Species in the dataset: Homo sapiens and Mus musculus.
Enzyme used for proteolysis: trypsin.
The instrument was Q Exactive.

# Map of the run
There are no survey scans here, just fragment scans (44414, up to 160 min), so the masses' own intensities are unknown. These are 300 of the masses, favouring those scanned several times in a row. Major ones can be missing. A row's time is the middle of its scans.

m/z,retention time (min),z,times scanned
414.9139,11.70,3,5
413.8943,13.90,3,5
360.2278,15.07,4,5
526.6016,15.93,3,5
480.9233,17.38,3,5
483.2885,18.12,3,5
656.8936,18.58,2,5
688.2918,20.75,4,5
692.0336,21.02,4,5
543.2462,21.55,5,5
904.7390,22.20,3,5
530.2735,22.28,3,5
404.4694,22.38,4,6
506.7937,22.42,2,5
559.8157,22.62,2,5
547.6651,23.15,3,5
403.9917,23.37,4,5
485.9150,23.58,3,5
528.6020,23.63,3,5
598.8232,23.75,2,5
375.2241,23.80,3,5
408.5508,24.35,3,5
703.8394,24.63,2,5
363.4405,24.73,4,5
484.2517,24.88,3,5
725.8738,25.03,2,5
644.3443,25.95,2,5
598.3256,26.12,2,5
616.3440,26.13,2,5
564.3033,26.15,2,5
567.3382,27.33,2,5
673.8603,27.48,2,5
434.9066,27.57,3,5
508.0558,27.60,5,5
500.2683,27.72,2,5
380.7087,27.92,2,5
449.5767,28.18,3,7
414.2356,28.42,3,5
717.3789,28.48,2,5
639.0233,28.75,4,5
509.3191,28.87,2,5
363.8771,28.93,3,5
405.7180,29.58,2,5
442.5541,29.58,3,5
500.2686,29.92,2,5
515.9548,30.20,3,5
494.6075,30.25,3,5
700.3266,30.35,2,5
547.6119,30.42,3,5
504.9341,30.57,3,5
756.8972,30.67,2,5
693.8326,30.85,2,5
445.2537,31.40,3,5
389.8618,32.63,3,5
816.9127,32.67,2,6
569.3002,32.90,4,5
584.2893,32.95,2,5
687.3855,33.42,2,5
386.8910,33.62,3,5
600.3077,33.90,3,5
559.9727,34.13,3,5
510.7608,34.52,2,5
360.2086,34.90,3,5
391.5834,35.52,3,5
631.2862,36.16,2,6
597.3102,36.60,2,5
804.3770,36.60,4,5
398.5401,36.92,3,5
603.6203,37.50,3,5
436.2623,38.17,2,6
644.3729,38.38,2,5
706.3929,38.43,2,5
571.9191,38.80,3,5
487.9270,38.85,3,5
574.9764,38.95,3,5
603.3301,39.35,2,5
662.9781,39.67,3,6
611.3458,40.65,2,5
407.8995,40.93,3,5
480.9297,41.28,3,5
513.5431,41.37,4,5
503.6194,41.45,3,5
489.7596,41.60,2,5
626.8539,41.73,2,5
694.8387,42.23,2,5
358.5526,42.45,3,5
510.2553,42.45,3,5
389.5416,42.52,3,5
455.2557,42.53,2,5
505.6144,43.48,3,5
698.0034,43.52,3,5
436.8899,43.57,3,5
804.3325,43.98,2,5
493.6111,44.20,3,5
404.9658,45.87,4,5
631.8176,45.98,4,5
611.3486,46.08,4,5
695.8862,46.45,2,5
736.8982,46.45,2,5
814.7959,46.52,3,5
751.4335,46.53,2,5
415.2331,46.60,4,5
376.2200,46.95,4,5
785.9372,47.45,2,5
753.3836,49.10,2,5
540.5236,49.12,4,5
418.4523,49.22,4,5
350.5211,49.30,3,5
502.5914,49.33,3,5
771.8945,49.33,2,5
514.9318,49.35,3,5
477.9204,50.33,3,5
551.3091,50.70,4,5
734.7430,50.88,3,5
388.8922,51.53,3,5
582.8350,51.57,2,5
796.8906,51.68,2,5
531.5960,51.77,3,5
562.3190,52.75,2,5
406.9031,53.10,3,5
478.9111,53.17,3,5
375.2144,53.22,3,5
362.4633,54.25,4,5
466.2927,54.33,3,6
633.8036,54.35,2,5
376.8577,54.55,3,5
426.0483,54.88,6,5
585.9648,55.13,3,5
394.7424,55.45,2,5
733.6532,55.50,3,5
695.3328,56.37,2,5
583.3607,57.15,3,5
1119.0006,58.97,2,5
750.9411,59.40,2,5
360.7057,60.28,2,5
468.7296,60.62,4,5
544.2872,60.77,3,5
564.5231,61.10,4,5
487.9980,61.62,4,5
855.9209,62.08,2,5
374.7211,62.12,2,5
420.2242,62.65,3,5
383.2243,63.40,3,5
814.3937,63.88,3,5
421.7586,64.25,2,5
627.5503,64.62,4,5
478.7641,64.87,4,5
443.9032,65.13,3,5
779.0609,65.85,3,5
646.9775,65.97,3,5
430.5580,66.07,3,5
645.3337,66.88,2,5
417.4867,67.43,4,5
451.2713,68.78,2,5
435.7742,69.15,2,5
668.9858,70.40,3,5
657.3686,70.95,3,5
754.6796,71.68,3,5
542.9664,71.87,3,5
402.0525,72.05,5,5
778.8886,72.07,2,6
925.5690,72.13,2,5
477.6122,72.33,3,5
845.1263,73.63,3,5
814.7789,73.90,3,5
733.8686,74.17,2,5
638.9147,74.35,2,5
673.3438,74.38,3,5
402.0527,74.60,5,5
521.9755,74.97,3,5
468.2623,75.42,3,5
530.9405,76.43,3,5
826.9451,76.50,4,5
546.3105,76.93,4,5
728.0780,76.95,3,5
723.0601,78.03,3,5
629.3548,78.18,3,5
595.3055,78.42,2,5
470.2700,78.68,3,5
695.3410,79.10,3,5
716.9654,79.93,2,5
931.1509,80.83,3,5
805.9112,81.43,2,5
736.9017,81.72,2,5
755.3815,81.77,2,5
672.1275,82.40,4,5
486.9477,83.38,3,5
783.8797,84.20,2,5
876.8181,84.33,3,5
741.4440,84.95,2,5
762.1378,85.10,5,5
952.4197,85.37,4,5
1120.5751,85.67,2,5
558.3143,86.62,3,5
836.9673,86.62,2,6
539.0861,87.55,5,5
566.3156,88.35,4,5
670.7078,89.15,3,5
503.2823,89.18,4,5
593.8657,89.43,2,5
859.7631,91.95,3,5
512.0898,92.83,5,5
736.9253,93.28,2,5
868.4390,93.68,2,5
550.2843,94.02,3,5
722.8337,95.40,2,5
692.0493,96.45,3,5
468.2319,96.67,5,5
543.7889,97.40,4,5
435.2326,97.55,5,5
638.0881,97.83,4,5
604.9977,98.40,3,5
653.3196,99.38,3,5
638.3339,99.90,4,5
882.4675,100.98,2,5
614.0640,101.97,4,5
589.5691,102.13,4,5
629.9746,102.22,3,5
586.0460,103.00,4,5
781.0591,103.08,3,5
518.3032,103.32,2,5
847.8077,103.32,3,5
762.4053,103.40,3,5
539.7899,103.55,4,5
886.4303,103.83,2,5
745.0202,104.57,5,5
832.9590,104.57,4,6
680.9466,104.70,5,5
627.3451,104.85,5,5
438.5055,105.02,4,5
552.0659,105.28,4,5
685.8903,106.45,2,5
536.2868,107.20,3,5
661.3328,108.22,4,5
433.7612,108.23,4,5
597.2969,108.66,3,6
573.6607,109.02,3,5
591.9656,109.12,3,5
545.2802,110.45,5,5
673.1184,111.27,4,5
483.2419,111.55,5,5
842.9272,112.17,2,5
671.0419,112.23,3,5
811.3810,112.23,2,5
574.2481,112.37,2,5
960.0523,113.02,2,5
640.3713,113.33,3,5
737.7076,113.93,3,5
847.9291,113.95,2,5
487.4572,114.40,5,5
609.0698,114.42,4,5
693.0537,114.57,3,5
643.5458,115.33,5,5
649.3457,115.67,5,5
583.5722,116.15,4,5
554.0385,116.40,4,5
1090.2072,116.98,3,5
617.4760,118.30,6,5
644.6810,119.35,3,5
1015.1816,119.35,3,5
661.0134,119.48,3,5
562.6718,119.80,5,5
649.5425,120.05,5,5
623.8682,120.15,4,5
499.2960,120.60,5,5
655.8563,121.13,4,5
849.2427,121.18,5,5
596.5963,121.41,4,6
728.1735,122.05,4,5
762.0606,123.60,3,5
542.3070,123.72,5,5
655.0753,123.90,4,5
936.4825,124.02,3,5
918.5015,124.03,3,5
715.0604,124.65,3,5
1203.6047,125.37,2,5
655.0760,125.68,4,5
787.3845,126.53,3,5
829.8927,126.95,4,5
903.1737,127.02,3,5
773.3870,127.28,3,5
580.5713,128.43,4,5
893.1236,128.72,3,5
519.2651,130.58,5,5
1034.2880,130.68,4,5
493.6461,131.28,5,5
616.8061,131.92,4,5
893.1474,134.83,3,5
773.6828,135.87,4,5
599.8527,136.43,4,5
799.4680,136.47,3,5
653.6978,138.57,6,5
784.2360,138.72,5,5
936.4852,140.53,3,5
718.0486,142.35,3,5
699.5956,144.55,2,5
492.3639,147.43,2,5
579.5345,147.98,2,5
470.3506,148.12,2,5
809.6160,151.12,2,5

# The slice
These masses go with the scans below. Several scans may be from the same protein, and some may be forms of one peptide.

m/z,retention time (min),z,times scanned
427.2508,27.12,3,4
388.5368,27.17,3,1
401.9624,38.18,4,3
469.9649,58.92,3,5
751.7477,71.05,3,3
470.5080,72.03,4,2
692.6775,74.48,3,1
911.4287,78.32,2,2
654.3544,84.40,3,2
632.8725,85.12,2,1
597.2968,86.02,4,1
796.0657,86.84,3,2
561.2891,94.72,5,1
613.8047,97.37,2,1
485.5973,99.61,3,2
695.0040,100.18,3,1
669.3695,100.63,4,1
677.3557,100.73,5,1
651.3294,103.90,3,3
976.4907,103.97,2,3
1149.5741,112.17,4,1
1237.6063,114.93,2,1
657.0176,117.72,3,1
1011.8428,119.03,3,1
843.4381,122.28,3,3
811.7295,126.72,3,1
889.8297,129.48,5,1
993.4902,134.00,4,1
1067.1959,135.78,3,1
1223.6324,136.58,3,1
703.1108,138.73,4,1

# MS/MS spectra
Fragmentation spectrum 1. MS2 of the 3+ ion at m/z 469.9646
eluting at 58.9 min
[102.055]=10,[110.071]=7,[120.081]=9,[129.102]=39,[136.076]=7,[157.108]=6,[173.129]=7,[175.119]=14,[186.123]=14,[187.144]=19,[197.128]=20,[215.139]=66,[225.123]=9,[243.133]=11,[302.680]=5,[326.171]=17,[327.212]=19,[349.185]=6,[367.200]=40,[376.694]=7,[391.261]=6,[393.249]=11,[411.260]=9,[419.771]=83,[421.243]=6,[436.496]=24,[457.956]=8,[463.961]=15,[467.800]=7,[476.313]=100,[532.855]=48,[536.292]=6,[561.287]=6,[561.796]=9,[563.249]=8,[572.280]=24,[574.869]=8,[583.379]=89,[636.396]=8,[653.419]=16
Annotation: y1 at 175.119; y5 at 653.419; y5^2+ at 327.212; y6^2+ at 391.261; y7^2+ at 419.771; y8^2+ at 476.313; y9^2+ at 532.855; y10^2+ at 583.379; b2 at 243.133; y1-H2O at 157.108; y5-NH3 at 636.396; y7-NH3^2+ at 411.260; y8-NH3^2+ at 467.800; y10-NH3^2+ at 574.869; b2-H2O at 225.123; b3-H2O at 326.171; a1 at 102.055; a2 at 215.139; precursor-H2O^3+ at 463.961; int GK at 186.123
Match: ELTLLGKPKRPR
Probability: 99%
Source protein: Transcription factor A, mitochondrial (TFAM, Q00059)

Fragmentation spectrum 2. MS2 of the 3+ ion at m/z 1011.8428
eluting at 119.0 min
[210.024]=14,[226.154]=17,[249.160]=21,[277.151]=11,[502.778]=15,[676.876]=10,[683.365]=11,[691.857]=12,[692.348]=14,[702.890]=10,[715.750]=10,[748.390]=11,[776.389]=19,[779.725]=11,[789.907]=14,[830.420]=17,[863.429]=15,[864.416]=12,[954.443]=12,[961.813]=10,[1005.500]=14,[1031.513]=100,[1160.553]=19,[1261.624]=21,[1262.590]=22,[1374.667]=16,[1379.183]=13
Annotation: y8 at 776.389; y9 at 863.429; y11 at 1031.513; y12 at 1160.553; y13 at 1261.624; y14 at 1374.667; b2 at 277.151; a2 at 249.160; precursor-H2O^3+ at 1005.500; int PK at 226.154
Match: YLPKLASGEHIAAFC(cam)LTEPASGSDAASIR as its M+1 isotope
Probability: 90%
Source protein: Complex I assembly factor ACAD9, mitochondrial (ACAD9, Q9H845)

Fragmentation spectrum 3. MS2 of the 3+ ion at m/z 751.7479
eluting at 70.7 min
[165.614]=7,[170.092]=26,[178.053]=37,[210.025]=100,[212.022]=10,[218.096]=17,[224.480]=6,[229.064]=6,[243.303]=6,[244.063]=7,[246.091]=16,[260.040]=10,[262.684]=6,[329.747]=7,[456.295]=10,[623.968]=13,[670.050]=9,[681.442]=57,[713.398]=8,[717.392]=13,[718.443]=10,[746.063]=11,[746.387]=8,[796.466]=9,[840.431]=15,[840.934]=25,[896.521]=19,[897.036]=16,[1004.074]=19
Annotation: y4 at 456.295; y6 at 681.442; y7 at 796.466; y13^2+ at 718.443; y16^2+ at 896.521; y18^2+ at 1004.074; y19^3+ at 713.398; b2 at 246.091; b2-NH3 at 229.064; a2 at 218.096
Match: NMSQEQVAQKLAKDPKPAIR as its M+1 isotope
Probability: 90%
Source protein: Nondiscriminating glutamyl-tRNA synthetase EARS2, mitochondrial (EARS2, Q5JPH6)

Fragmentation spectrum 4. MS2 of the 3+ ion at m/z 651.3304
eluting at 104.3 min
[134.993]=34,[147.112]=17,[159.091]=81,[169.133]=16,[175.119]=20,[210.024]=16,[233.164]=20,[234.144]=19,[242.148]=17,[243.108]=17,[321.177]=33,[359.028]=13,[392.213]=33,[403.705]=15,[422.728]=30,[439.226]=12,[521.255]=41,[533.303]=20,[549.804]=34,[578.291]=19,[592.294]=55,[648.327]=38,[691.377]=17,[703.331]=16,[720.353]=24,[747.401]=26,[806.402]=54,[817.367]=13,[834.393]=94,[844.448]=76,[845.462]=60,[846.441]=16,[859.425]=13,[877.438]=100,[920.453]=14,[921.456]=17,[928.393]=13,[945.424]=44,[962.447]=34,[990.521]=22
Annotation: y1 at 147.112; y2 at 234.144; y3 at 321.177; y4 at 392.213; y5 at 521.255; y6 at 592.294; y7 at 720.353; y8 at 834.393; y9 at 962.447; b6 at 578.291; b7 at 691.377; b8 at 806.402; b8^2+ at 403.705; b9 at 877.438; b9^2+ at 439.226; b10 at 990.521; y7-NH3 at 703.331; y8-NH3 at 817.367; y9-NH3 at 945.424; b9-H2O at 859.425; int LQ at 242.148; int QN at 243.108
Match: SGSKAFLDALQNQAEASSK
Probability: 99%
Source protein: Heat shock protein 75 kDa, mitochondrial (TRAP1, Q12931)

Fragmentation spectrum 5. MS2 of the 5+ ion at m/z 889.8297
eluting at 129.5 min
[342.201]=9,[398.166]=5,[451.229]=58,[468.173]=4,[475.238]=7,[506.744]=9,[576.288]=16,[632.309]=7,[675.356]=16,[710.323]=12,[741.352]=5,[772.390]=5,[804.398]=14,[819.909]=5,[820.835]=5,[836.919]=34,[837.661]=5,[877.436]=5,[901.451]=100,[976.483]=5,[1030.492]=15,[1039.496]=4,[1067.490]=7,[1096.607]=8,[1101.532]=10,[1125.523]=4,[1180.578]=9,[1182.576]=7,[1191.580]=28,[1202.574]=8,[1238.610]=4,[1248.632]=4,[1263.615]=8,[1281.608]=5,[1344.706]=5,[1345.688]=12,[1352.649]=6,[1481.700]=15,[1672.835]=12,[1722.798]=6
Annotation: y3 at 475.238; y4 at 576.288; y5 at 675.356; y6 at 804.398; y7 at 901.451; y7^2+ at 451.229; y8 at 1030.492; y9 at 1101.532; y10 at 1202.574; y14 at 1672.835; y14^2+ at 836.919; y20^2+ at 1191.580; b3 at 342.201; y8-H2O^2+ at 506.744; y20-H2O^2+ at 1182.576; int GPDQ at 398.166; int PPNYHT at 710.323
Match: VIESGPDQLNDNEYTKFIPPNYHTPPYLTAEPEVTYHR
Probability: 90%
Source protein: [Pyruvate dehydrogenase [acetyl-transferring]]-phosphatase 1, mitochondrial (PDP1, Q9P0J1)

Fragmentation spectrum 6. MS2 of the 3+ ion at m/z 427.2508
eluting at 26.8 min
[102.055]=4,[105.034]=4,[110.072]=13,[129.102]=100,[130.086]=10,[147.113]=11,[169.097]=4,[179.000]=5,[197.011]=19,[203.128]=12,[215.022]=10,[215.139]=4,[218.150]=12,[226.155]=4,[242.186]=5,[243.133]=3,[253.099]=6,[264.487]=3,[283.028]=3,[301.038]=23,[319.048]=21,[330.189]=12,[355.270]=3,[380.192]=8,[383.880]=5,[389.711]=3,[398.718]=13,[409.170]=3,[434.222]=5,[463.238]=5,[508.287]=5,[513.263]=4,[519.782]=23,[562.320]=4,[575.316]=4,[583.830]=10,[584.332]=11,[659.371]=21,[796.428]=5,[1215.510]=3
Annotation: y1 at 147.113; y2 at 218.150; y4 at 434.222; y5 at 562.320; y6 at 659.371; y6^2+ at 330.189; y7 at 796.428; y7^2+ at 398.718; y8^2+ at 463.238; y9^2+ at 519.782; y10^2+ at 583.830; b2 at 242.186; b3 at 355.270; y1-H2O at 129.102; y1-NH3 at 130.086; y7-H2O^2+ at 389.711; y10-NH3^2+ at 575.316; int LEH at 380.192; int KLEH at 508.287; int PKSEA at 513.263; imm. E at 102.055; imm. H at 110.072; y10^2+ iso1 at 584.332
Match: LKLEHPKSEAK
Probability: 99%
Source protein: [Pyruvate dehydrogenase [acetyl-transferring]]-phosphatase 1, mitochondrial (PDP1, Q9P0J1)

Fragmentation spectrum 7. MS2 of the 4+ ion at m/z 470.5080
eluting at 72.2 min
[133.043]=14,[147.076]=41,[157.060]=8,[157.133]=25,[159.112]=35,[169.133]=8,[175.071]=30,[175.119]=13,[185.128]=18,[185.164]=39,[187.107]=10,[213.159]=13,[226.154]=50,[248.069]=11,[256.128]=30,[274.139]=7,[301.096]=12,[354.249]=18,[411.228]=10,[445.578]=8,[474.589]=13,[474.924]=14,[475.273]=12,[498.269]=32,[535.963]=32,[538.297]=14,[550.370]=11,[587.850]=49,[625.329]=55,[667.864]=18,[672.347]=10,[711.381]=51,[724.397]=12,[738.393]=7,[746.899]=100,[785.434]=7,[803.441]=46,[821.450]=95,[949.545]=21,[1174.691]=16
Annotation: y1 at 175.119; y4 at 538.297; y5 at 625.329; y6 at 724.397; y7 at 821.450; y7^2+ at 411.228; y8 at 949.545; y8^2+ at 475.273; y10 at 1174.691; y10^2+ at 587.850; y11^2+ at 667.864; y11^3+ at 445.578; y12^2+ at 711.381; y12^3+ at 474.589; y13^2+ at 746.899; y13^3+ at 498.269; y14^2+ at 803.441; y14^3+ at 535.963; b2 at 175.071; b3 at 274.139; b2-H2O at 157.060; b3-H2O at 256.128; a2 at 147.076; int LA-CO at 157.133; int SV-CO at 159.112; int LA at 185.128; int VL-CO at 185.164; int SV at 187.107; int VL at 213.159; int PK at 226.154; int SC(cam) at 248.069; int PKK at 354.249; int PKKPV at 550.370; imm. C(cam) at 133.043; y12^3+ iso1 at 474.924
Match: SSVLASC(cam)PKKPVSSYLR
Probability: 99%
Source protein: Transcription factor A, mitochondrial (TFAM, Q00059)

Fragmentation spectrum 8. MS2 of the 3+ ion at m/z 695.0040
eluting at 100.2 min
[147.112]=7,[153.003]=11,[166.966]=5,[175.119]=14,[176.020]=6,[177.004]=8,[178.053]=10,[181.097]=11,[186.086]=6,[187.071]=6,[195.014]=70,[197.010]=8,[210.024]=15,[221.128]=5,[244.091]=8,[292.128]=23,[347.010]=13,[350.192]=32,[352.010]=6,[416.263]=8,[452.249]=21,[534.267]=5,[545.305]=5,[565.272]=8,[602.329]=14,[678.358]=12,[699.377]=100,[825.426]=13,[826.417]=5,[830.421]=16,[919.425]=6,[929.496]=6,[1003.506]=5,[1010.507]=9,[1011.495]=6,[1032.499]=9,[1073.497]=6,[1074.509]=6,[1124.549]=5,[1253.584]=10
Annotation: y1 at 175.119; y4 at 416.263; y5 at 545.305; y6 at 602.329; y7 at 699.377; y7^2+ at 350.192; y8 at 830.421; y11 at 1073.497; b5 at 565.272; b6 at 678.358; b7 at 825.426; b9 at 1010.507; b10^2+ at 534.267; b11 at 1124.549; b12 at 1253.584; int GQ at 186.086; int GE at 187.071; int GGE at 244.091; y11 iso1 at 1074.509
Match: GLHEQIFGQGGEMPGEAAVR
Probability: 99%
Source protein: DNA polymerase subunit gamma-1 (POLG, P54098)

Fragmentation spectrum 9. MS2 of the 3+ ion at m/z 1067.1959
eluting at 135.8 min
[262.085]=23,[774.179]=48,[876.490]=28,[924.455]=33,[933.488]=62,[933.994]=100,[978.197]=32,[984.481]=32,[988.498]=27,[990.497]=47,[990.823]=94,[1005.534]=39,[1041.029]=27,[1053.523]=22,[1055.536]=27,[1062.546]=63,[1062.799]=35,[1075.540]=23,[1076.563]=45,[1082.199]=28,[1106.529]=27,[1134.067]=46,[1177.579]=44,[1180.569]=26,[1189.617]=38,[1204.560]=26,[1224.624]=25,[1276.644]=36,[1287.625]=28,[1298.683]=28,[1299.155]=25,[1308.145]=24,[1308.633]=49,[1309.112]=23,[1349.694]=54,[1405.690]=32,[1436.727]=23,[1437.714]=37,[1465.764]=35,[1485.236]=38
Annotation: y9 at 876.490; y10 at 1005.534; y11 at 1076.563; y14 at 1465.764; y20^2+ at 984.481; y21^2+ at 1041.029; y22^2+ at 1134.067; y25^2+ at 1308.145; y29^2+ at 1485.236; y29^3+ at 990.497; y10-NH3 at 988.498; y29^3+ iso1 at 990.823
Match: SAAPGSLGYQWLSDGSGVFEIAEASGVRTGTK as its M+1 isotope
Probability: 90%
Source protein: Heat shock protein 75 kDa, mitochondrial (TRAP1, Q12931)

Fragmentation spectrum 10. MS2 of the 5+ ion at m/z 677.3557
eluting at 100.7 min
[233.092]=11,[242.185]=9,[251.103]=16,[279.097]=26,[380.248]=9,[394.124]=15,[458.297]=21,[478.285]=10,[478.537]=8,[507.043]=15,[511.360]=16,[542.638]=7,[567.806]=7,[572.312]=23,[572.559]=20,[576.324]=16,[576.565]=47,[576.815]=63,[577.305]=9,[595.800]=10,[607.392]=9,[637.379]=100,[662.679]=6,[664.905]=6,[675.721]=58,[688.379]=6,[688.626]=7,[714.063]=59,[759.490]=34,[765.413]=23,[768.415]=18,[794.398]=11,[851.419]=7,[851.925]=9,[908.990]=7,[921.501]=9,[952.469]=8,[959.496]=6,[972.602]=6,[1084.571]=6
Annotation: y4 at 458.297; y7 at 765.413; y9 at 921.501; y10 at 1084.571; y14^2+ at 794.398; y15^2+ at 851.419; b2 at 242.185; b5 at 511.360; y15^2+ iso1 at 851.925
Match: LKGIVPLAKVDC(cam)TANTNTC(cam)NKYGVSGYPTLK
Probability: 90%
Source protein: Protein disulfide-isomerase A3 (PDIA3, P30101)

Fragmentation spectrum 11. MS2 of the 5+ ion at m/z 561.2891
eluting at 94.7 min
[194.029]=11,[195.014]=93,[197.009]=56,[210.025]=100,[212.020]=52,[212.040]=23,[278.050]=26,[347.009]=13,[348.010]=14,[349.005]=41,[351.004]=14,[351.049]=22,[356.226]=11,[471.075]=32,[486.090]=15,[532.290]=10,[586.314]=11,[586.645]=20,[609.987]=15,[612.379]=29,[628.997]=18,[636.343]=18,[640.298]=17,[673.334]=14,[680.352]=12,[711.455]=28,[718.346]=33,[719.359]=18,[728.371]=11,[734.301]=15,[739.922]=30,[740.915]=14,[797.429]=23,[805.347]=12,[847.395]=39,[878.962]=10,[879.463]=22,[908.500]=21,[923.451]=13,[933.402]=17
Annotation: y5 at 612.379; y6 at 711.455; y6^2+ at 356.226; y14^2+ at 739.922; y15^2+ at 797.429; y16^2+ at 878.962; y16^3+ at 586.314; y17^3+ at 609.987; y18^3+ at 628.997; b4 at 532.290; b6 at 718.346; b7 at 847.395; y16^3+ iso1 at 586.645
Match: IFRDGEEAGAYDGPRTADGIVSHLKK
Probability: 90%
Source protein: Protein disulfide-isomerase A3 (PDIA3, P30101)

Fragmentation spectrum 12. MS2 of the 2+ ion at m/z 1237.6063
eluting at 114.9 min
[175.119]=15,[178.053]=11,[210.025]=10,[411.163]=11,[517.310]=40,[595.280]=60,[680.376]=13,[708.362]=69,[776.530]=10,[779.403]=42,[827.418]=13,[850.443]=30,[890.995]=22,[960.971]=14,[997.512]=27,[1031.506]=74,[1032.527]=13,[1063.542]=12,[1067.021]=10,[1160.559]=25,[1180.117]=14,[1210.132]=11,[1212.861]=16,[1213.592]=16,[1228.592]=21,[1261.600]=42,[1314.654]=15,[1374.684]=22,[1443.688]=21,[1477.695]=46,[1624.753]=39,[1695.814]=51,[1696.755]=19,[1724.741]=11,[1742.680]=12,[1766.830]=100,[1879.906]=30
Annotation: y1 at 175.119; y5 at 517.310; y11 at 1031.506; y12 at 1160.559; y13 at 1261.600; y14 at 1374.684; y15 at 1477.695; y16 at 1624.753; y17 at 1695.814; y18 at 1766.830; y19 at 1879.906; b6 at 595.280; b7 at 708.362; b8 at 779.403; b9 at 850.443; b10 at 997.512; b12 at 1213.592; b13 at 1314.654; b14 at 1443.688; a7 at 680.376; precursor-H2O^2+ at 1228.592; int SGEH at 411.163
Match: LASGEHIAAFCLTEPASGSDAASIR
Probability: 90%
Source protein: Complex I assembly factor ACAD9, mitochondrial (ACAD9, Q9H845)

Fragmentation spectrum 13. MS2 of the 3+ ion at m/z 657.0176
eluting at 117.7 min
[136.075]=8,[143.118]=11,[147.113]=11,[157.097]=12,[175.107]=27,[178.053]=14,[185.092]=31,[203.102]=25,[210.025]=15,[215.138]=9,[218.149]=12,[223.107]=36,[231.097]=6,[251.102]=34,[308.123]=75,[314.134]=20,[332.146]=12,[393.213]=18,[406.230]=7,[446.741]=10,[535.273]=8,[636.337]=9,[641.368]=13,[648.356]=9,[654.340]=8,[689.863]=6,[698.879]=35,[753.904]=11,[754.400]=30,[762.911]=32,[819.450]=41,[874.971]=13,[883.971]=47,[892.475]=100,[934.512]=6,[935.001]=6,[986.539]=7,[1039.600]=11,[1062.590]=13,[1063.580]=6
Annotation: y1 at 147.113; y2 at 218.149; y9 at 1039.600; y11^2+ at 641.368; y12^2+ at 698.879; y13^2+ at 762.911; y14^2+ at 819.450; y15^2+ at 883.971; b2 at 203.102; b3 at 332.146; y13-H2O^2+ at 753.904; y13-NH3^2+ at 754.400; y15-H2O^2+ at 874.971; b2-H2O at 185.092; b3-H2O at 314.134; a2 at 175.107; int TE at 231.097
Match: TTELQDELSHLRSQIAK
Probability: 99%
Source protein: Mitochondrial fission regulator 1-like (MTFR1L, Q9H019)

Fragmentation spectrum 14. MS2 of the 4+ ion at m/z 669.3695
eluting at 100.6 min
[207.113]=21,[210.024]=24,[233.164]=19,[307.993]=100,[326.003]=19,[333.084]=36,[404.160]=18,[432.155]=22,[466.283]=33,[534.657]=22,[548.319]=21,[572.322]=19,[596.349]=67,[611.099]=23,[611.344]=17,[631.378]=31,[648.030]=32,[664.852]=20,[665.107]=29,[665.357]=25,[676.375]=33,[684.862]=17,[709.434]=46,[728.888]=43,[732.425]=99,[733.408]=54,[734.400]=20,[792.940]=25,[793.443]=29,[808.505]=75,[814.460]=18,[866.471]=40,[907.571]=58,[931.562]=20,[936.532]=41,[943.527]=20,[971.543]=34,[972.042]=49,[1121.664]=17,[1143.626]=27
Annotation: y5 at 631.378; y6 at 732.425; y8 at 931.562; y8^2+ at 466.283; y10^2+ at 572.322; y13^2+ at 728.888; y14^2+ at 792.940; y15^2+ at 866.471; y17^2+ at 971.543; y17^3+ at 648.030; b8 at 943.527; y12-NH3^2+ at 684.862; a2 at 207.113; precursor-NH3^4+ at 665.107; precursor-NH3^4+ iso1 at 665.357; y14^2+ iso1 at 793.443; y17^2+ iso1 at 972.042
Match: FSKEQLPIFKAQNPDAKTTELIR
Probability: 90%
Source protein: Transcription factor A, mitochondrial (TFAM, Q00059)

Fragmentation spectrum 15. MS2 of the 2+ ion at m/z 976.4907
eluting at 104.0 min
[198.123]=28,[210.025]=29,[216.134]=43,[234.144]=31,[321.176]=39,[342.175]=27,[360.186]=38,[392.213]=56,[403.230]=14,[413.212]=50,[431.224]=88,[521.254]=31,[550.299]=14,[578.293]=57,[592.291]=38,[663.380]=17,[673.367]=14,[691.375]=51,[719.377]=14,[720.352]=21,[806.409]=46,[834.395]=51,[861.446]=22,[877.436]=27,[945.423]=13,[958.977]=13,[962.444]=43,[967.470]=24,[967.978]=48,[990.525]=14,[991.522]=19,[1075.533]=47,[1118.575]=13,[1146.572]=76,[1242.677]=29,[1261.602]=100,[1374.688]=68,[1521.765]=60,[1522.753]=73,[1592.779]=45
The same neutral mass as scan 4, in a different charge state and at about the same time. Recurring here: that scan's y2, y3, y4, y5, y6, y7, y8 and y9.
Annotation: y2 at 234.144; y3 at 321.176; y4 at 392.213; y5 at 521.254; y6 at 592.291; y7 at 720.352; y8 at 834.395; y9 at 962.444; y10 at 1075.533; y11 at 1146.572; y12 at 1261.602; y13 at 1374.688; y14 at 1521.765; y15 at 1592.779; b4 at 360.186; b5 at 431.224; b6 at 578.293; b7 at 691.375; b8 at 806.409; b9 at 877.436; b10 at 990.525; b11 at 1118.575; y2-H2O at 216.134; y9-NH3 at 945.423; b4-H2O at 342.175; b5-H2O at 413.212; b7-H2O at 673.367; a5 at 403.230; a6 at 550.299; a7 at 663.380; precursor-H2O^2+ at 967.470; precursor-NH3^2+ at 967.978
Match: SGSKAFLDALQNQAEASSK
Probability: 99%
Source protein: Heat shock protein 75 kDa, mitochondrial (TRAP1, Q12931)

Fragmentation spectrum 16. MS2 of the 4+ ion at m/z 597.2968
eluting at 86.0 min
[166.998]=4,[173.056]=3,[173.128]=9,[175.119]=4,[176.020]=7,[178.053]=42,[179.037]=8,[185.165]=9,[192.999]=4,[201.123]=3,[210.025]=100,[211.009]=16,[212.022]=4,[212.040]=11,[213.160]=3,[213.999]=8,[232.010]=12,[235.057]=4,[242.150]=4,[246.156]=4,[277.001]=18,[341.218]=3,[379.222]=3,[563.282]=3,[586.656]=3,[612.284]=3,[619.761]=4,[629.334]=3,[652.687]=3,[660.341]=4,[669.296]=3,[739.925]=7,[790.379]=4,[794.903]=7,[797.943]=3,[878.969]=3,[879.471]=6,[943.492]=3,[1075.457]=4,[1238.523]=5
Annotation: y14^2+ at 739.925; y16^2+ at 878.969; y19^3+ at 652.687; b2 at 173.056; y16^2+ iso1 at 879.471
Match: DGEEAGAYDGPRTADGIVSHLKK
Probability: 60%
Source protein: Protein disulfide-isomerase A3 (PDIA3, P30101), if the peptide is right

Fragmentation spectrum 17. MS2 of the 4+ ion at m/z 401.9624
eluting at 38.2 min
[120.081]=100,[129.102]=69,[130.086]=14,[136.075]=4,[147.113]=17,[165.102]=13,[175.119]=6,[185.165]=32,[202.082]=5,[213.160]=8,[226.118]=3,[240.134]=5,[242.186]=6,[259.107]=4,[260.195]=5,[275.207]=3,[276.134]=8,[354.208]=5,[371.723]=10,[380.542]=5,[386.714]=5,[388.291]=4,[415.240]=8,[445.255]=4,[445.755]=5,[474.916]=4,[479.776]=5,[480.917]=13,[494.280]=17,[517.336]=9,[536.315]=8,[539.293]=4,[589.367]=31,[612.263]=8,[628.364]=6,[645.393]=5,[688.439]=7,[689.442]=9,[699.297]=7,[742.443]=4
Annotation: y1 at 147.113; y2 at 260.195; y3 at 388.291; y4 at 517.336; y5 at 645.393; y6 at 742.443; y6^2+ at 371.723; y7^2+ at 415.240; b2 at 276.134; y1-H2O at 129.102; y1-NH3 at 130.086; y2-H2O at 242.186; y5-NH3 at 628.364; b2-NH3 at 259.107; int PQ at 226.118; imm. F at 120.081
Match: FQEAKGDSPQEKLK
Probability: 99%
Source protein: Transcription factor A, mitochondrial (TFAM, Q00059)

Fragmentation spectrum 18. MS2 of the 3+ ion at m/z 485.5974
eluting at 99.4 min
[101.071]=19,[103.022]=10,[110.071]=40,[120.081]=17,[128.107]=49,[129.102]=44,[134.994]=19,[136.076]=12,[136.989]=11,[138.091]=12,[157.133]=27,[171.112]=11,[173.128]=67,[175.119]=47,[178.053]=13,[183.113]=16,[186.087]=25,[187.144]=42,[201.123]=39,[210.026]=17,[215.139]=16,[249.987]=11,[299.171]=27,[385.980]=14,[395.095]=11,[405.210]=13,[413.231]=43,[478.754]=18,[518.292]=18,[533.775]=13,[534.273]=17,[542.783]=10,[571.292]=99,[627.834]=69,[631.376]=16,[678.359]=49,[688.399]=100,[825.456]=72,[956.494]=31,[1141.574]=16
Annotation: y1 at 175.119; y3 at 405.210; y4 at 518.292; y5 at 631.376; y6 at 688.399; y7 at 825.456; y7^2+ at 413.231; y8 at 956.494; y8^2+ at 478.754; y9^2+ at 542.783; y10 at 1141.574; y10^2+ at 571.292; y11^2+ at 627.834; y12^2+ at 678.359; b2 at 201.123; y9-H2O^2+ at 533.775; y9-NH3^2+ at 534.273; b2-H2O at 183.113; a2 at 173.128; int LG at 171.112; int GQ at 186.087; int TL-CO at 187.144; int TL at 215.139; int LGQ at 299.171; imm. Q at 101.071; imm. H at 110.071
Match: VTLGQMHGLLTER
Probability: 99%
Source protein: [Pyruvate dehydrogenase [acetyl-transferring]]-phosphatase 1, mitochondrial (PDP1, Q9P0J1)

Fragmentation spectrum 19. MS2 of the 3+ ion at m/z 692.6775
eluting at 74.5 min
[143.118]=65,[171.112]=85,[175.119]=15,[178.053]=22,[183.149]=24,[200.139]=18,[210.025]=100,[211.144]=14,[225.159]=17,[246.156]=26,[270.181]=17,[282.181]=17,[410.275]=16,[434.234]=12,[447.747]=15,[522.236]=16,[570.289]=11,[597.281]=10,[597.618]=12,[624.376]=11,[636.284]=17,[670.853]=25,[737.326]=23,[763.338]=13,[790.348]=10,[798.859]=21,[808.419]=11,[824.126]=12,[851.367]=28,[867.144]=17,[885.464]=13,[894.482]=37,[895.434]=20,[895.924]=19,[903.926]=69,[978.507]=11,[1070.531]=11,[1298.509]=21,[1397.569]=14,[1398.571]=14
Annotation: y4 at 522.236; y5 at 636.284; y6 at 737.326; y7 at 851.367; y11 at 1298.509; y12 at 1397.569; y13^2+ at 763.338; y14^2+ at 798.859; y16^2+ at 903.926; b2 at 171.112; b3 at 270.181; y14-NH3^2+ at 790.348; a2 at 143.118; int PL-CO at 183.149; int AK at 200.139; int PL at 211.144; int PLA at 282.181; int PLAK at 410.275; y12 iso1 at 1398.571
Match: GIVPLAKVDC(cam)TANTNTC(cam)NK
Probability: 99%
Source protein: Protein disulfide-isomerase A3 (PDIA3, P30101)

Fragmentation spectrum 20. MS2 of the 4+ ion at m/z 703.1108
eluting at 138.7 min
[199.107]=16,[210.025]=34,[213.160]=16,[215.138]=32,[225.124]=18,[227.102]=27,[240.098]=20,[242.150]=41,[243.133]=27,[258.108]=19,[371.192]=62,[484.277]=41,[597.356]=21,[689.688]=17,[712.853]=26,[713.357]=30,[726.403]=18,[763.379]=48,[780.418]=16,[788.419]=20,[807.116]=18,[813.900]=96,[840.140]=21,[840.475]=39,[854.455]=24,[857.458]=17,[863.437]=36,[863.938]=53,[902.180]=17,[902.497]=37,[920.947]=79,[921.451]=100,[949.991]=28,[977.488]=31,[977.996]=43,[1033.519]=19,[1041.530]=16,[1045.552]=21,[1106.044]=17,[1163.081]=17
Annotation: y6 at 788.419; y8 at 1045.552; y11^2+ at 712.853; y12^2+ at 763.379; y13^2+ at 813.900; b2 at 242.150; b3 at 371.192; b4 at 484.277; b2-NH3 at 225.124; y11^2+ iso1 at 713.357
Match: IQEITEQLDITTSEYEKEKLNER
Probability: 90%
Source protein: 60 kDa heat shock protein, mitochondrial (Hspd1, P63038, Mus musculus)

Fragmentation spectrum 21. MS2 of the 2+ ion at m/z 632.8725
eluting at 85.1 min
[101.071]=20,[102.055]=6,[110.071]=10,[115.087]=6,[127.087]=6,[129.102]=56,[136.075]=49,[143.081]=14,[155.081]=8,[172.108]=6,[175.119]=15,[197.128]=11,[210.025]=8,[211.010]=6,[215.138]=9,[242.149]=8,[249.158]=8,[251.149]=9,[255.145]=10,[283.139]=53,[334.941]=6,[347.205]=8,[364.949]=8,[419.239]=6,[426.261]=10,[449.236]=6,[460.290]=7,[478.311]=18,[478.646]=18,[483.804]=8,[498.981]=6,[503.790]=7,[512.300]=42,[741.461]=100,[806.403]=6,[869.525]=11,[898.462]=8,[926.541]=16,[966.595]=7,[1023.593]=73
Annotation: y1 at 175.119; y3 at 347.205; y4 at 460.290; y7 at 741.461; y8 at 869.525; y9 at 926.541; y10 at 1023.593; y10^2+ at 512.300; b2 at 143.081; b3 at 242.149; y8-H2O^2+ at 426.261; y10-NH3^2+ at 503.790; a2 at 115.087; int PG-CO at 127.087; int PG at 155.081; int VP at 197.128; int LT at 215.138; int PGQ at 283.139; imm. Q at 101.071
Match: AAVPGQPLALTAR
Probability: 99%
Source protein: DNA polymerase subunit gamma-1 (POLG, P54098)

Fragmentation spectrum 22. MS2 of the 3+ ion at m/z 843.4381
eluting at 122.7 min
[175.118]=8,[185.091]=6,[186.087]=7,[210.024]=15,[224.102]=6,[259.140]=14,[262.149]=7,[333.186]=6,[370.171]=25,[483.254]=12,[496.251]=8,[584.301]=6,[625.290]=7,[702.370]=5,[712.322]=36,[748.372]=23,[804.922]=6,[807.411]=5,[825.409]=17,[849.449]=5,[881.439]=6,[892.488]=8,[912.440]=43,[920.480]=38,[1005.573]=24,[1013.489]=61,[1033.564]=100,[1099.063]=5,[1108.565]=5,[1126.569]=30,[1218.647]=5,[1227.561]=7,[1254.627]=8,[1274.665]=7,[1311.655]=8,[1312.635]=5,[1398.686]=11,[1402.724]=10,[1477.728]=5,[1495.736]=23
Annotation: y1 at 175.118; y2 at 262.149; y3 at 333.186; y4 at 496.251; y5 at 625.290; y6 at 712.322; y7 at 825.409; y8 at 912.440; y9 at 1013.489; y10 at 1126.569; y11 at 1254.627; y12 at 1311.655; y13 at 1398.686; y14 at 1495.736; y14^2+ at 748.372; y15^2+ at 804.922; b7 at 849.449; b8 at 920.480; b9 at 1033.564; b12 at 1274.665; b13 at 1402.724; y7-H2O at 807.411; y10-H2O at 1108.565; y14-H2O at 1477.728; a8 at 892.488; a9 at 1005.573; int PS at 185.091; int GQ at 186.087; int PSGQ at 370.171; int PSGQL at 483.254; int PSGQLT at 584.301
Match: LLRYESSALPSGQLTSLSEYASR
Probability: 99%
Source protein: Heat shock protein 75 kDa, mitochondrial (TRAP1, Q12931)

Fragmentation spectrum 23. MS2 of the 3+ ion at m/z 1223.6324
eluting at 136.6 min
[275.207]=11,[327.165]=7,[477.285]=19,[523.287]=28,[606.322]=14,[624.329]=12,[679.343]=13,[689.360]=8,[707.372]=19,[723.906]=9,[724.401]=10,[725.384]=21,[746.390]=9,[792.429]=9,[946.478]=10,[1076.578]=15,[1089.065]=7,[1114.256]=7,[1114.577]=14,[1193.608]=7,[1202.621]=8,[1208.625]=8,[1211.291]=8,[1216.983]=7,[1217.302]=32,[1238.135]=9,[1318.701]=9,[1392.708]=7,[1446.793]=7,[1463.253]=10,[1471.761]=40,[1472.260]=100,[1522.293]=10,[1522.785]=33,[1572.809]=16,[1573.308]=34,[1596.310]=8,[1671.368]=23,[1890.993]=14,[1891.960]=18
Annotation: y2 at 275.207; y4 at 477.285; y6 at 679.343; y7 at 792.429; y10 at 1076.578; b3 at 327.165; b5 at 523.287; b6 at 624.329; b7 at 725.384; b6-H2O at 606.322; b7-H2O at 707.372
Match: (pyro)-QSKPVTTP(ox)EEIAQVATISANGDKDIGNIISDAMKK
Probability: 55%
Other contenders: (pyro)-QSKPVTTPEEIAQVATISANGDKDIGNIISDAM(ox)KK [35%]
Too few site-determining ions to place the modification firmly.
Source protein: 60 kDa heat shock protein, mitochondrial (Hspd1, P63038, Mus musculus)

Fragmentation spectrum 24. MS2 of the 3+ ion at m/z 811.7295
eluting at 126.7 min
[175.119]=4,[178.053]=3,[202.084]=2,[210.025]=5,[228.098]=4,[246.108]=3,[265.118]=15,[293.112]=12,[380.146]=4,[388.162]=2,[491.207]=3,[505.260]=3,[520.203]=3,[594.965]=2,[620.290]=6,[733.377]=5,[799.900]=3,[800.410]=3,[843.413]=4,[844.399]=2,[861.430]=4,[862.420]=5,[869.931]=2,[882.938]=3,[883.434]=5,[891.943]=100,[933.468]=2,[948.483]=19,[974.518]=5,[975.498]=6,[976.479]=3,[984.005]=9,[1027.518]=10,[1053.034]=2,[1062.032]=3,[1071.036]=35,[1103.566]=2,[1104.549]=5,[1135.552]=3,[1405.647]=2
Annotation: y1 at 175.119; y14^2+ at 799.900; y15^2+ at 843.413; y16^2+ at 891.943; y17^2+ at 948.483; y18^2+ at 984.005; y19^2+ at 1027.518; y20^2+ at 1071.036; y21^2+ at 1135.552; b2 at 293.112; b3 at 380.146; y16-H2O^2+ at 882.938; y16-NH3^2+ at 883.434; y18-NH3^2+ at 975.498; y20-H2O^2+ at 1062.032; b5-H2O at 520.203; a2 at 265.118; int SSA-H2O at 228.098; int SSA at 246.108
Match: YESSALPSGQLTSLSEYASRMR
Probability: 90%
Source protein: Heat shock protein 75 kDa, mitochondrial (TRAP1, Q12931)

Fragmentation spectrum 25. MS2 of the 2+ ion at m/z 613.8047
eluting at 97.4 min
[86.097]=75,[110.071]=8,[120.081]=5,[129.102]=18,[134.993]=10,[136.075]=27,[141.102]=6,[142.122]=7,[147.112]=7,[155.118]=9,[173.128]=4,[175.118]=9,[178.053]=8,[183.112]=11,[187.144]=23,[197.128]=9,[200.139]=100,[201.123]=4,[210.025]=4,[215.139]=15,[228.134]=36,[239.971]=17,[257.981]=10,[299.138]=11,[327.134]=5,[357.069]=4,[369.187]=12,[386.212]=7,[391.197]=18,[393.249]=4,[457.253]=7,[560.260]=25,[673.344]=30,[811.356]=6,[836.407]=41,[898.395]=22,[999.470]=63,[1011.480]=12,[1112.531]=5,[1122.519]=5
Annotation: y1 at 175.118; y3 at 386.212; y4 at 457.253; y5 at 560.260; y6 at 673.344; y7 at 836.407; y8 at 999.470; b2 at 228.134; b3 at 391.197; y3-NH3 at 369.187; a2 at 200.139; int YY-CO at 299.138; int YY at 327.134; imm. L/I at 86.097; imm. Y at 136.075
Match: NIYYLCAPNR
Probability: 99%
Source protein: Heat shock protein 75 kDa, mitochondrial (TRAP1, Q12931)

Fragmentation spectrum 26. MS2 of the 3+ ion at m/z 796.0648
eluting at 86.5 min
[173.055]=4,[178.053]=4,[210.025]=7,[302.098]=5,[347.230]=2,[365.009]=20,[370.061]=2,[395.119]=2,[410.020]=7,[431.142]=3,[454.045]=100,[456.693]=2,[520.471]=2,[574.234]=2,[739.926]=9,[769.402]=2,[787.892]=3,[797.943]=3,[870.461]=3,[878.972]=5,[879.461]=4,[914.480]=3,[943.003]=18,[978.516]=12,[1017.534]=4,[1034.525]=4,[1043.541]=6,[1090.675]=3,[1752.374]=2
Annotation: y14^2+ at 739.926; y16^2+ at 878.972; y17^2+ at 914.480; y18^2+ at 943.003; y19^2+ at 978.516; b2 at 173.055; b3 at 302.098; b4 at 431.142; y6-H2O^2+ at 347.230; y16-NH3^2+ at 870.461; y20-NH3^2+ at 1034.525
Match: DGEEAGAYDGPRTADGIVSHLKK
Probability: 90%
Source protein: Protein disulfide-isomerase A3 (PDIA3, P30101)

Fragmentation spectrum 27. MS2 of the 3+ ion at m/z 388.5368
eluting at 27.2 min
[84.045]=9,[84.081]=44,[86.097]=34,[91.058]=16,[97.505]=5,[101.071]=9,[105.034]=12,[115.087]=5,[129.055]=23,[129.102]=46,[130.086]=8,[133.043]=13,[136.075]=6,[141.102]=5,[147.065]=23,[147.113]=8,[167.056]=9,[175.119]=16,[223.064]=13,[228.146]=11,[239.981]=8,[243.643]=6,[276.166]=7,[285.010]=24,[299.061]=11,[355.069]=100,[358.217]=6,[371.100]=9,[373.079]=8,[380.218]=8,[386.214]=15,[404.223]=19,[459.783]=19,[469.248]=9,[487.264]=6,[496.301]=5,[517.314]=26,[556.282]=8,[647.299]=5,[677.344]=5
Annotation: y1 at 175.119; y2 at 276.166; y3 at 404.223; y4 at 517.314; y5 at 677.344; b4 at 386.214; b5 at 487.264; b6 at 647.299; b5-H2O at 469.248; imm. Q-NH3 at 84.045; imm. L/I at 86.097; imm. Q at 101.071; imm. C(cam) at 133.043
Match: RSAATC(cam)LQTR
Probability: 99%
Source protein: [Pyruvate dehydrogenase [acetyl-transferring]]-phosphatase 1, mitochondrial (PDP1, Q9P0J1)

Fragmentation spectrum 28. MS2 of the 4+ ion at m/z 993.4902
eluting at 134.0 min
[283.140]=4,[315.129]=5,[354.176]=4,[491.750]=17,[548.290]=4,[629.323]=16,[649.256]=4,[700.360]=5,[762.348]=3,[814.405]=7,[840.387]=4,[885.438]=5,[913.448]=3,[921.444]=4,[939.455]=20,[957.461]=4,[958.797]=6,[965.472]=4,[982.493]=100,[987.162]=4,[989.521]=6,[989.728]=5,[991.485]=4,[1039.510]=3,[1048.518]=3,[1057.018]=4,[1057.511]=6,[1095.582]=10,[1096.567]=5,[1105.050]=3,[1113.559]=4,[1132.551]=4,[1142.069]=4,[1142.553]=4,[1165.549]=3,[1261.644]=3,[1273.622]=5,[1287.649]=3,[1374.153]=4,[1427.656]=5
Annotation: y5 at 629.323; y6 at 700.360; y7 at 814.405; y8 at 885.438; y9 at 982.493; y9^2+ at 491.750; y10 at 1095.582; y10^2+ at 548.290; b3 at 315.129; b7 at 840.387; b8 at 939.455; b10 at 1165.549; b12 at 1427.656; b16^2+ at 913.448; b19^2+ at 1057.018; b20^2+ at 1113.559; b21^2+ at 1142.069; b26^3+ at 958.797; y9-NH3 at 965.472; b8-H2O at 921.444; b20-NH3^2+ at 1105.050; int PAN at 283.140; int PANA at 354.176; b19^2+ iso1 at 1057.511
Match: ANEYSFKVPEFDGKNVSSILGFDSNQLPANAPIEDR as its M+2 isotope
Probability: 85%
Source protein: [Pyruvate dehydrogenase [acetyl-transferring]]-phosphatase 1, mitochondrial (PDP1, Q9P0J1)

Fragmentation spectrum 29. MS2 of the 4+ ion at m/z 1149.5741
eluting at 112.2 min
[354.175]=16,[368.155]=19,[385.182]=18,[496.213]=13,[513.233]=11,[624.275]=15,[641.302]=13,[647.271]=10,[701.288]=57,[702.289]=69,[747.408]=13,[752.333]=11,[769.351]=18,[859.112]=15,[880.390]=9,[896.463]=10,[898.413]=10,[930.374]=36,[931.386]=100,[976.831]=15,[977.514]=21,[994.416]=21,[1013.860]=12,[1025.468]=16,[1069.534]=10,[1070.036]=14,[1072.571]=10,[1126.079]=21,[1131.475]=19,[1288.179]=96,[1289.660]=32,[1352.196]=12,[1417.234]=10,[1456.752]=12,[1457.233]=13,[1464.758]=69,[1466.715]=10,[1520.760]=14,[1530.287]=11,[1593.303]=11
Annotation: y6 at 747.408; y9 at 1072.571; y19^2+ at 1069.534; y20^2+ at 1126.079; y23^2+ at 1288.179; y23^3+ at 859.112; y24^2+ at 1352.196; y26^2+ at 1464.758; y26^3+ at 976.831; b3 at 385.182; b4 at 513.233; b5 at 641.302; b6 at 769.351; b8 at 1025.468; b3-NH3 at 368.155; b4-NH3 at 496.213; b5-NH3 at 624.275; b6-NH3 at 752.333; b7-NH3 at 880.390; int QQP at 354.175; y19^2+ iso1 at 1070.036
Match: QQQQQQQQQQQQQPQQPQVLSSEGGQLRHNPLDIQMLSR as its M+2 isotope
Probability: 60%
Other contenders: QQQQQQQQQQQQ(deam)QPQQPQVLSSEGGQLRHNPLDIQMLSR as its M+1 isotope [10%]; QQQQQQQQQQQQQ(deam)PQQPQVLSSEGGQLRHNPLDIQMLSR as its M+1 isotope [10%]
A deamidated peptide is hard to tell from a heavier isotope of the unmodified one.
Source protein: DNA polymerase subunit gamma-1 (POLG, P54098), if the peptide is right

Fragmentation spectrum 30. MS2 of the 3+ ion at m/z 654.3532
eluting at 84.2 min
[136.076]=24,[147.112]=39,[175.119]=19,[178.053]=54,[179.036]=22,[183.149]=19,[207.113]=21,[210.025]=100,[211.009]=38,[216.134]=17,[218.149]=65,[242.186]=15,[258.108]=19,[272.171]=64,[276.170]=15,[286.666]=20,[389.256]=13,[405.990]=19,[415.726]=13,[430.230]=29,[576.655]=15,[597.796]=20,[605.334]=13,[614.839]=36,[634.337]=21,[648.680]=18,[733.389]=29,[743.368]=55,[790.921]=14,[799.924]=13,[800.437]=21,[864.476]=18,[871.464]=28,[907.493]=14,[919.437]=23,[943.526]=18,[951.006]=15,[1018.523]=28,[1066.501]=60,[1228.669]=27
Relative to scan 14, this peptide measures about 713.41 Da lighter. The peaks in common include that scan's b8. Shifted by that mass, divided by the ion's charge: scan 14's y8 to 218.149 (y2 here), y17^2+ to 614.839 (y11^2+ here).
Annotation: y1 at 147.112; y2 at 218.149; y4 at 430.230; y7 at 743.368; y8 at 871.464; y9 at 1018.523; y11 at 1228.669; y11^2+ at 614.839; y14^2+ at 799.924; y16^2+ at 907.493; y16^3+ at 605.334; b6 at 733.389; b7^2+ at 415.726; b8 at 943.526; y14-H2O^2+ at 790.921; a2 at 207.113; precursor-NH3^3+ at 648.680; int SK at 216.134; int EQ at 258.108; int FK at 276.170; int IFK at 389.256
Match: FSKEQLPIFKAQNPDAK
Probability: 99%
Source protein: Transcription factor A, mitochondrial (TFAM, Q00059)

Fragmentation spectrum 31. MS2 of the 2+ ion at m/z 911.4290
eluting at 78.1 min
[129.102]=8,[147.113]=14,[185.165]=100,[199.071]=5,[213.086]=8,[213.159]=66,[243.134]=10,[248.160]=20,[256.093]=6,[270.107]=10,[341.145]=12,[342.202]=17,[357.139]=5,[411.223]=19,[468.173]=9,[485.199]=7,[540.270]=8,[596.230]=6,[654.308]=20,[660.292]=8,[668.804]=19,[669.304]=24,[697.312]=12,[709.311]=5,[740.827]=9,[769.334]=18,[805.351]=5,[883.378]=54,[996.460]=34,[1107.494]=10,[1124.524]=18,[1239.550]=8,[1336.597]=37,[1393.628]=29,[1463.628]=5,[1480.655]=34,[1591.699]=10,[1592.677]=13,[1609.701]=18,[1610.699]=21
Annotation: y1 at 147.113; y2 at 248.160; y3 at 411.223; y4 at 540.270; y5 at 654.308; y6 at 769.334; y7 at 883.378; y8 at 996.460; y9 at 1124.524; y10 at 1239.550; y11 at 1336.597; y11^2+ at 668.804; y12 at 1393.628; y12^2+ at 697.312; y13 at 1480.655; y13^2+ at 740.827; y14 at 1609.701; y14^2+ at 805.351; b2 at 213.159; b3 at 342.202; y1-H2O at 129.102; y9-NH3 at 1107.494; y11-NH3^2+ at 660.292; y13-NH3 at 1463.628; y14-NH3 at 1592.677; a2 at 185.165; int PD at 213.086; int IE at 243.134; int GPD at 270.107; int PDQ at 341.145; int SGPD at 357.139; y11^2+ iso1 at 669.304; y14 iso1 at 1610.699
Match: VIESGPDQLNDNEYTK
Probability: 99%
Source protein: [Pyruvate dehydrogenase [acetyl-transferring]]-phosphatase 1, mitochondrial (PDP1, Q9P0J1)

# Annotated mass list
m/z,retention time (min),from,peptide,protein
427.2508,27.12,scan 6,LKLEHPKSEAK,PDP1
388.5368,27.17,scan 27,RSAATC(cam)LQTR,PDP1
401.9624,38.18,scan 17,FQEAKGDSPQEKLK,TFAM
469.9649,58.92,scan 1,ELTLLGKPKRPR,TFAM
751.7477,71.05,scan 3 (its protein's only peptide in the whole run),NMSQEQVAQKLAKDPKPAIR as its M+1 isotope,EARS2 (rests on one peptide)
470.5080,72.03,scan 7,SSVLASC(cam)PKKPVSSYLR,TFAM
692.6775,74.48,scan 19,GIVPLAKVDC(cam)TANTNTC(cam)NK,PDIA3
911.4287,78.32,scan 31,VIESGPDQLNDNEYTK,PDP1
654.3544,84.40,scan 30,FSKEQLPIFKAQNPDAK,TFAM
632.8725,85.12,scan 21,AAVPGQPLALTAR,POLG
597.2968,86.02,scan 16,DGEEAGAYDGPRTADGIVSHLKK (uncertain),"PDIA3, if the peptide is right"
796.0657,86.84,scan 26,DGEEAGAYDGPRTADGIVSHLKK,PDIA3
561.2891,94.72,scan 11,IFRDGEEAGAYDGPRTADGIVSHLKK,PDIA3
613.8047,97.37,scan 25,NIYYLCAPNR,TRAP1
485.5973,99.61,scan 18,VTLGQMHGLLTER,PDP1
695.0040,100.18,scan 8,GLHEQIFGQGGEMPGEAAVR,POLG
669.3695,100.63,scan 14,FSKEQLPIFKAQNPDAKTTELIR,TFAM
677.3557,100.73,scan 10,LKGIVPLAKVDC(cam)TANTNTC(cam)NKYGVSGYPTLK,PDIA3
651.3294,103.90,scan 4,SGSKAFLDALQNQAEASSK,TRAP1
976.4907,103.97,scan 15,SGSKAFLDALQNQAEASSK,TRAP1
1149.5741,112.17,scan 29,QQQQQQQQQQQQQPQQPQVLSSEGGQLRHNPLDIQMLSR as its M+2 isotope (uncertain),"POLG, if the peptide is right"
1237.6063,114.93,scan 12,LASGEHIAAFCLTEPASGSDAASIR,ACAD9
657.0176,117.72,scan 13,TTELQDELSHLRSQIAK,MTFR1L
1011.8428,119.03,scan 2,YLPKLASGEHIAAFC(cam)LTEPASGSDAASIR as its M+1 isotope,ACAD9
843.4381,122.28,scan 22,LLRYESSALPSGQLTSLSEYASR,TRAP1
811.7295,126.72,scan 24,YESSALPSGQLTSLSEYASRMR,TRAP1
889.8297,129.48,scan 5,VIESGPDQLNDNEYTKFIPPNYHTPPYLTAEPEVTYHR,PDP1
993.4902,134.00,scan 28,ANEYSFKVPEFDGKNVSSILGFDSNQLPANAPIEDR as its M+2 isotope,PDP1
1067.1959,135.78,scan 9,SAAPGSLGYQWLSDGSGVFEIAEASGVRTGTK as its M+1 isotope,TRAP1
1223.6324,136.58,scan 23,(pyro)-QSKPVTTP(ox)EEIAQVATISANGDKDIGNIISDAMKK (site uncertain),Hspd1
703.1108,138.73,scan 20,IQEITEQLDITTSEYEKEKLNER,Hspd1

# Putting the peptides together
- Scans 1, 7, 14, 17 and 30: 5 peptides of Transcription factor A, mitochondrial (TFAM, Q00059). These scans cover residues 43-82, 148-159 and 170-183 of its 246 residues.
- Scans 2 and 12: 2 peptides of Complex I assembly factor ACAD9, mitochondrial (ACAD9, Q9H845). These scans cover residues 165-193 of its 621 residues.
- Scans 4, 9, 15, 22, 24 and 25: 5 peptides of Heat shock protein 75 kDa, mitochondrial (TRAP1, Q12931). These scans cover residues 178-196, 221-252, 467-491 and 496-505 of its 704 residues.
- Scans 5, 6, 18, 27, 28 and 31: 6 peptides of [Pyruvate dehydrogenase [acetyl-transferring]]-phosphatase 1, mitochondrial (PDP1, Q9P0J1). These scans cover residues 91-136, 325-335, 368-405 and 453-465 of its 537 residues.
- Scans 8 and 21: 2 peptides of DNA polymerase subunit gamma-1 (POLG, P54098). These scans cover residues 82-101 and 710-722 of its 1239 residues. Scan 29 may belong here too.
- Scans 10, 11, 19 and 26: 4 peptides of Protein disulfide-isomerase A3 (PDIA3, P30101). These scans cover residues 74-130 of its 505 residues. Scan 16 may belong here too.
- Scans 20 and 23: 2 peptides of 60 kDa heat shock protein, mitochondrial (Hspd1, P63038, Mus musculus). These scans cover residues 158-192 and 371-393 of its 573 residues.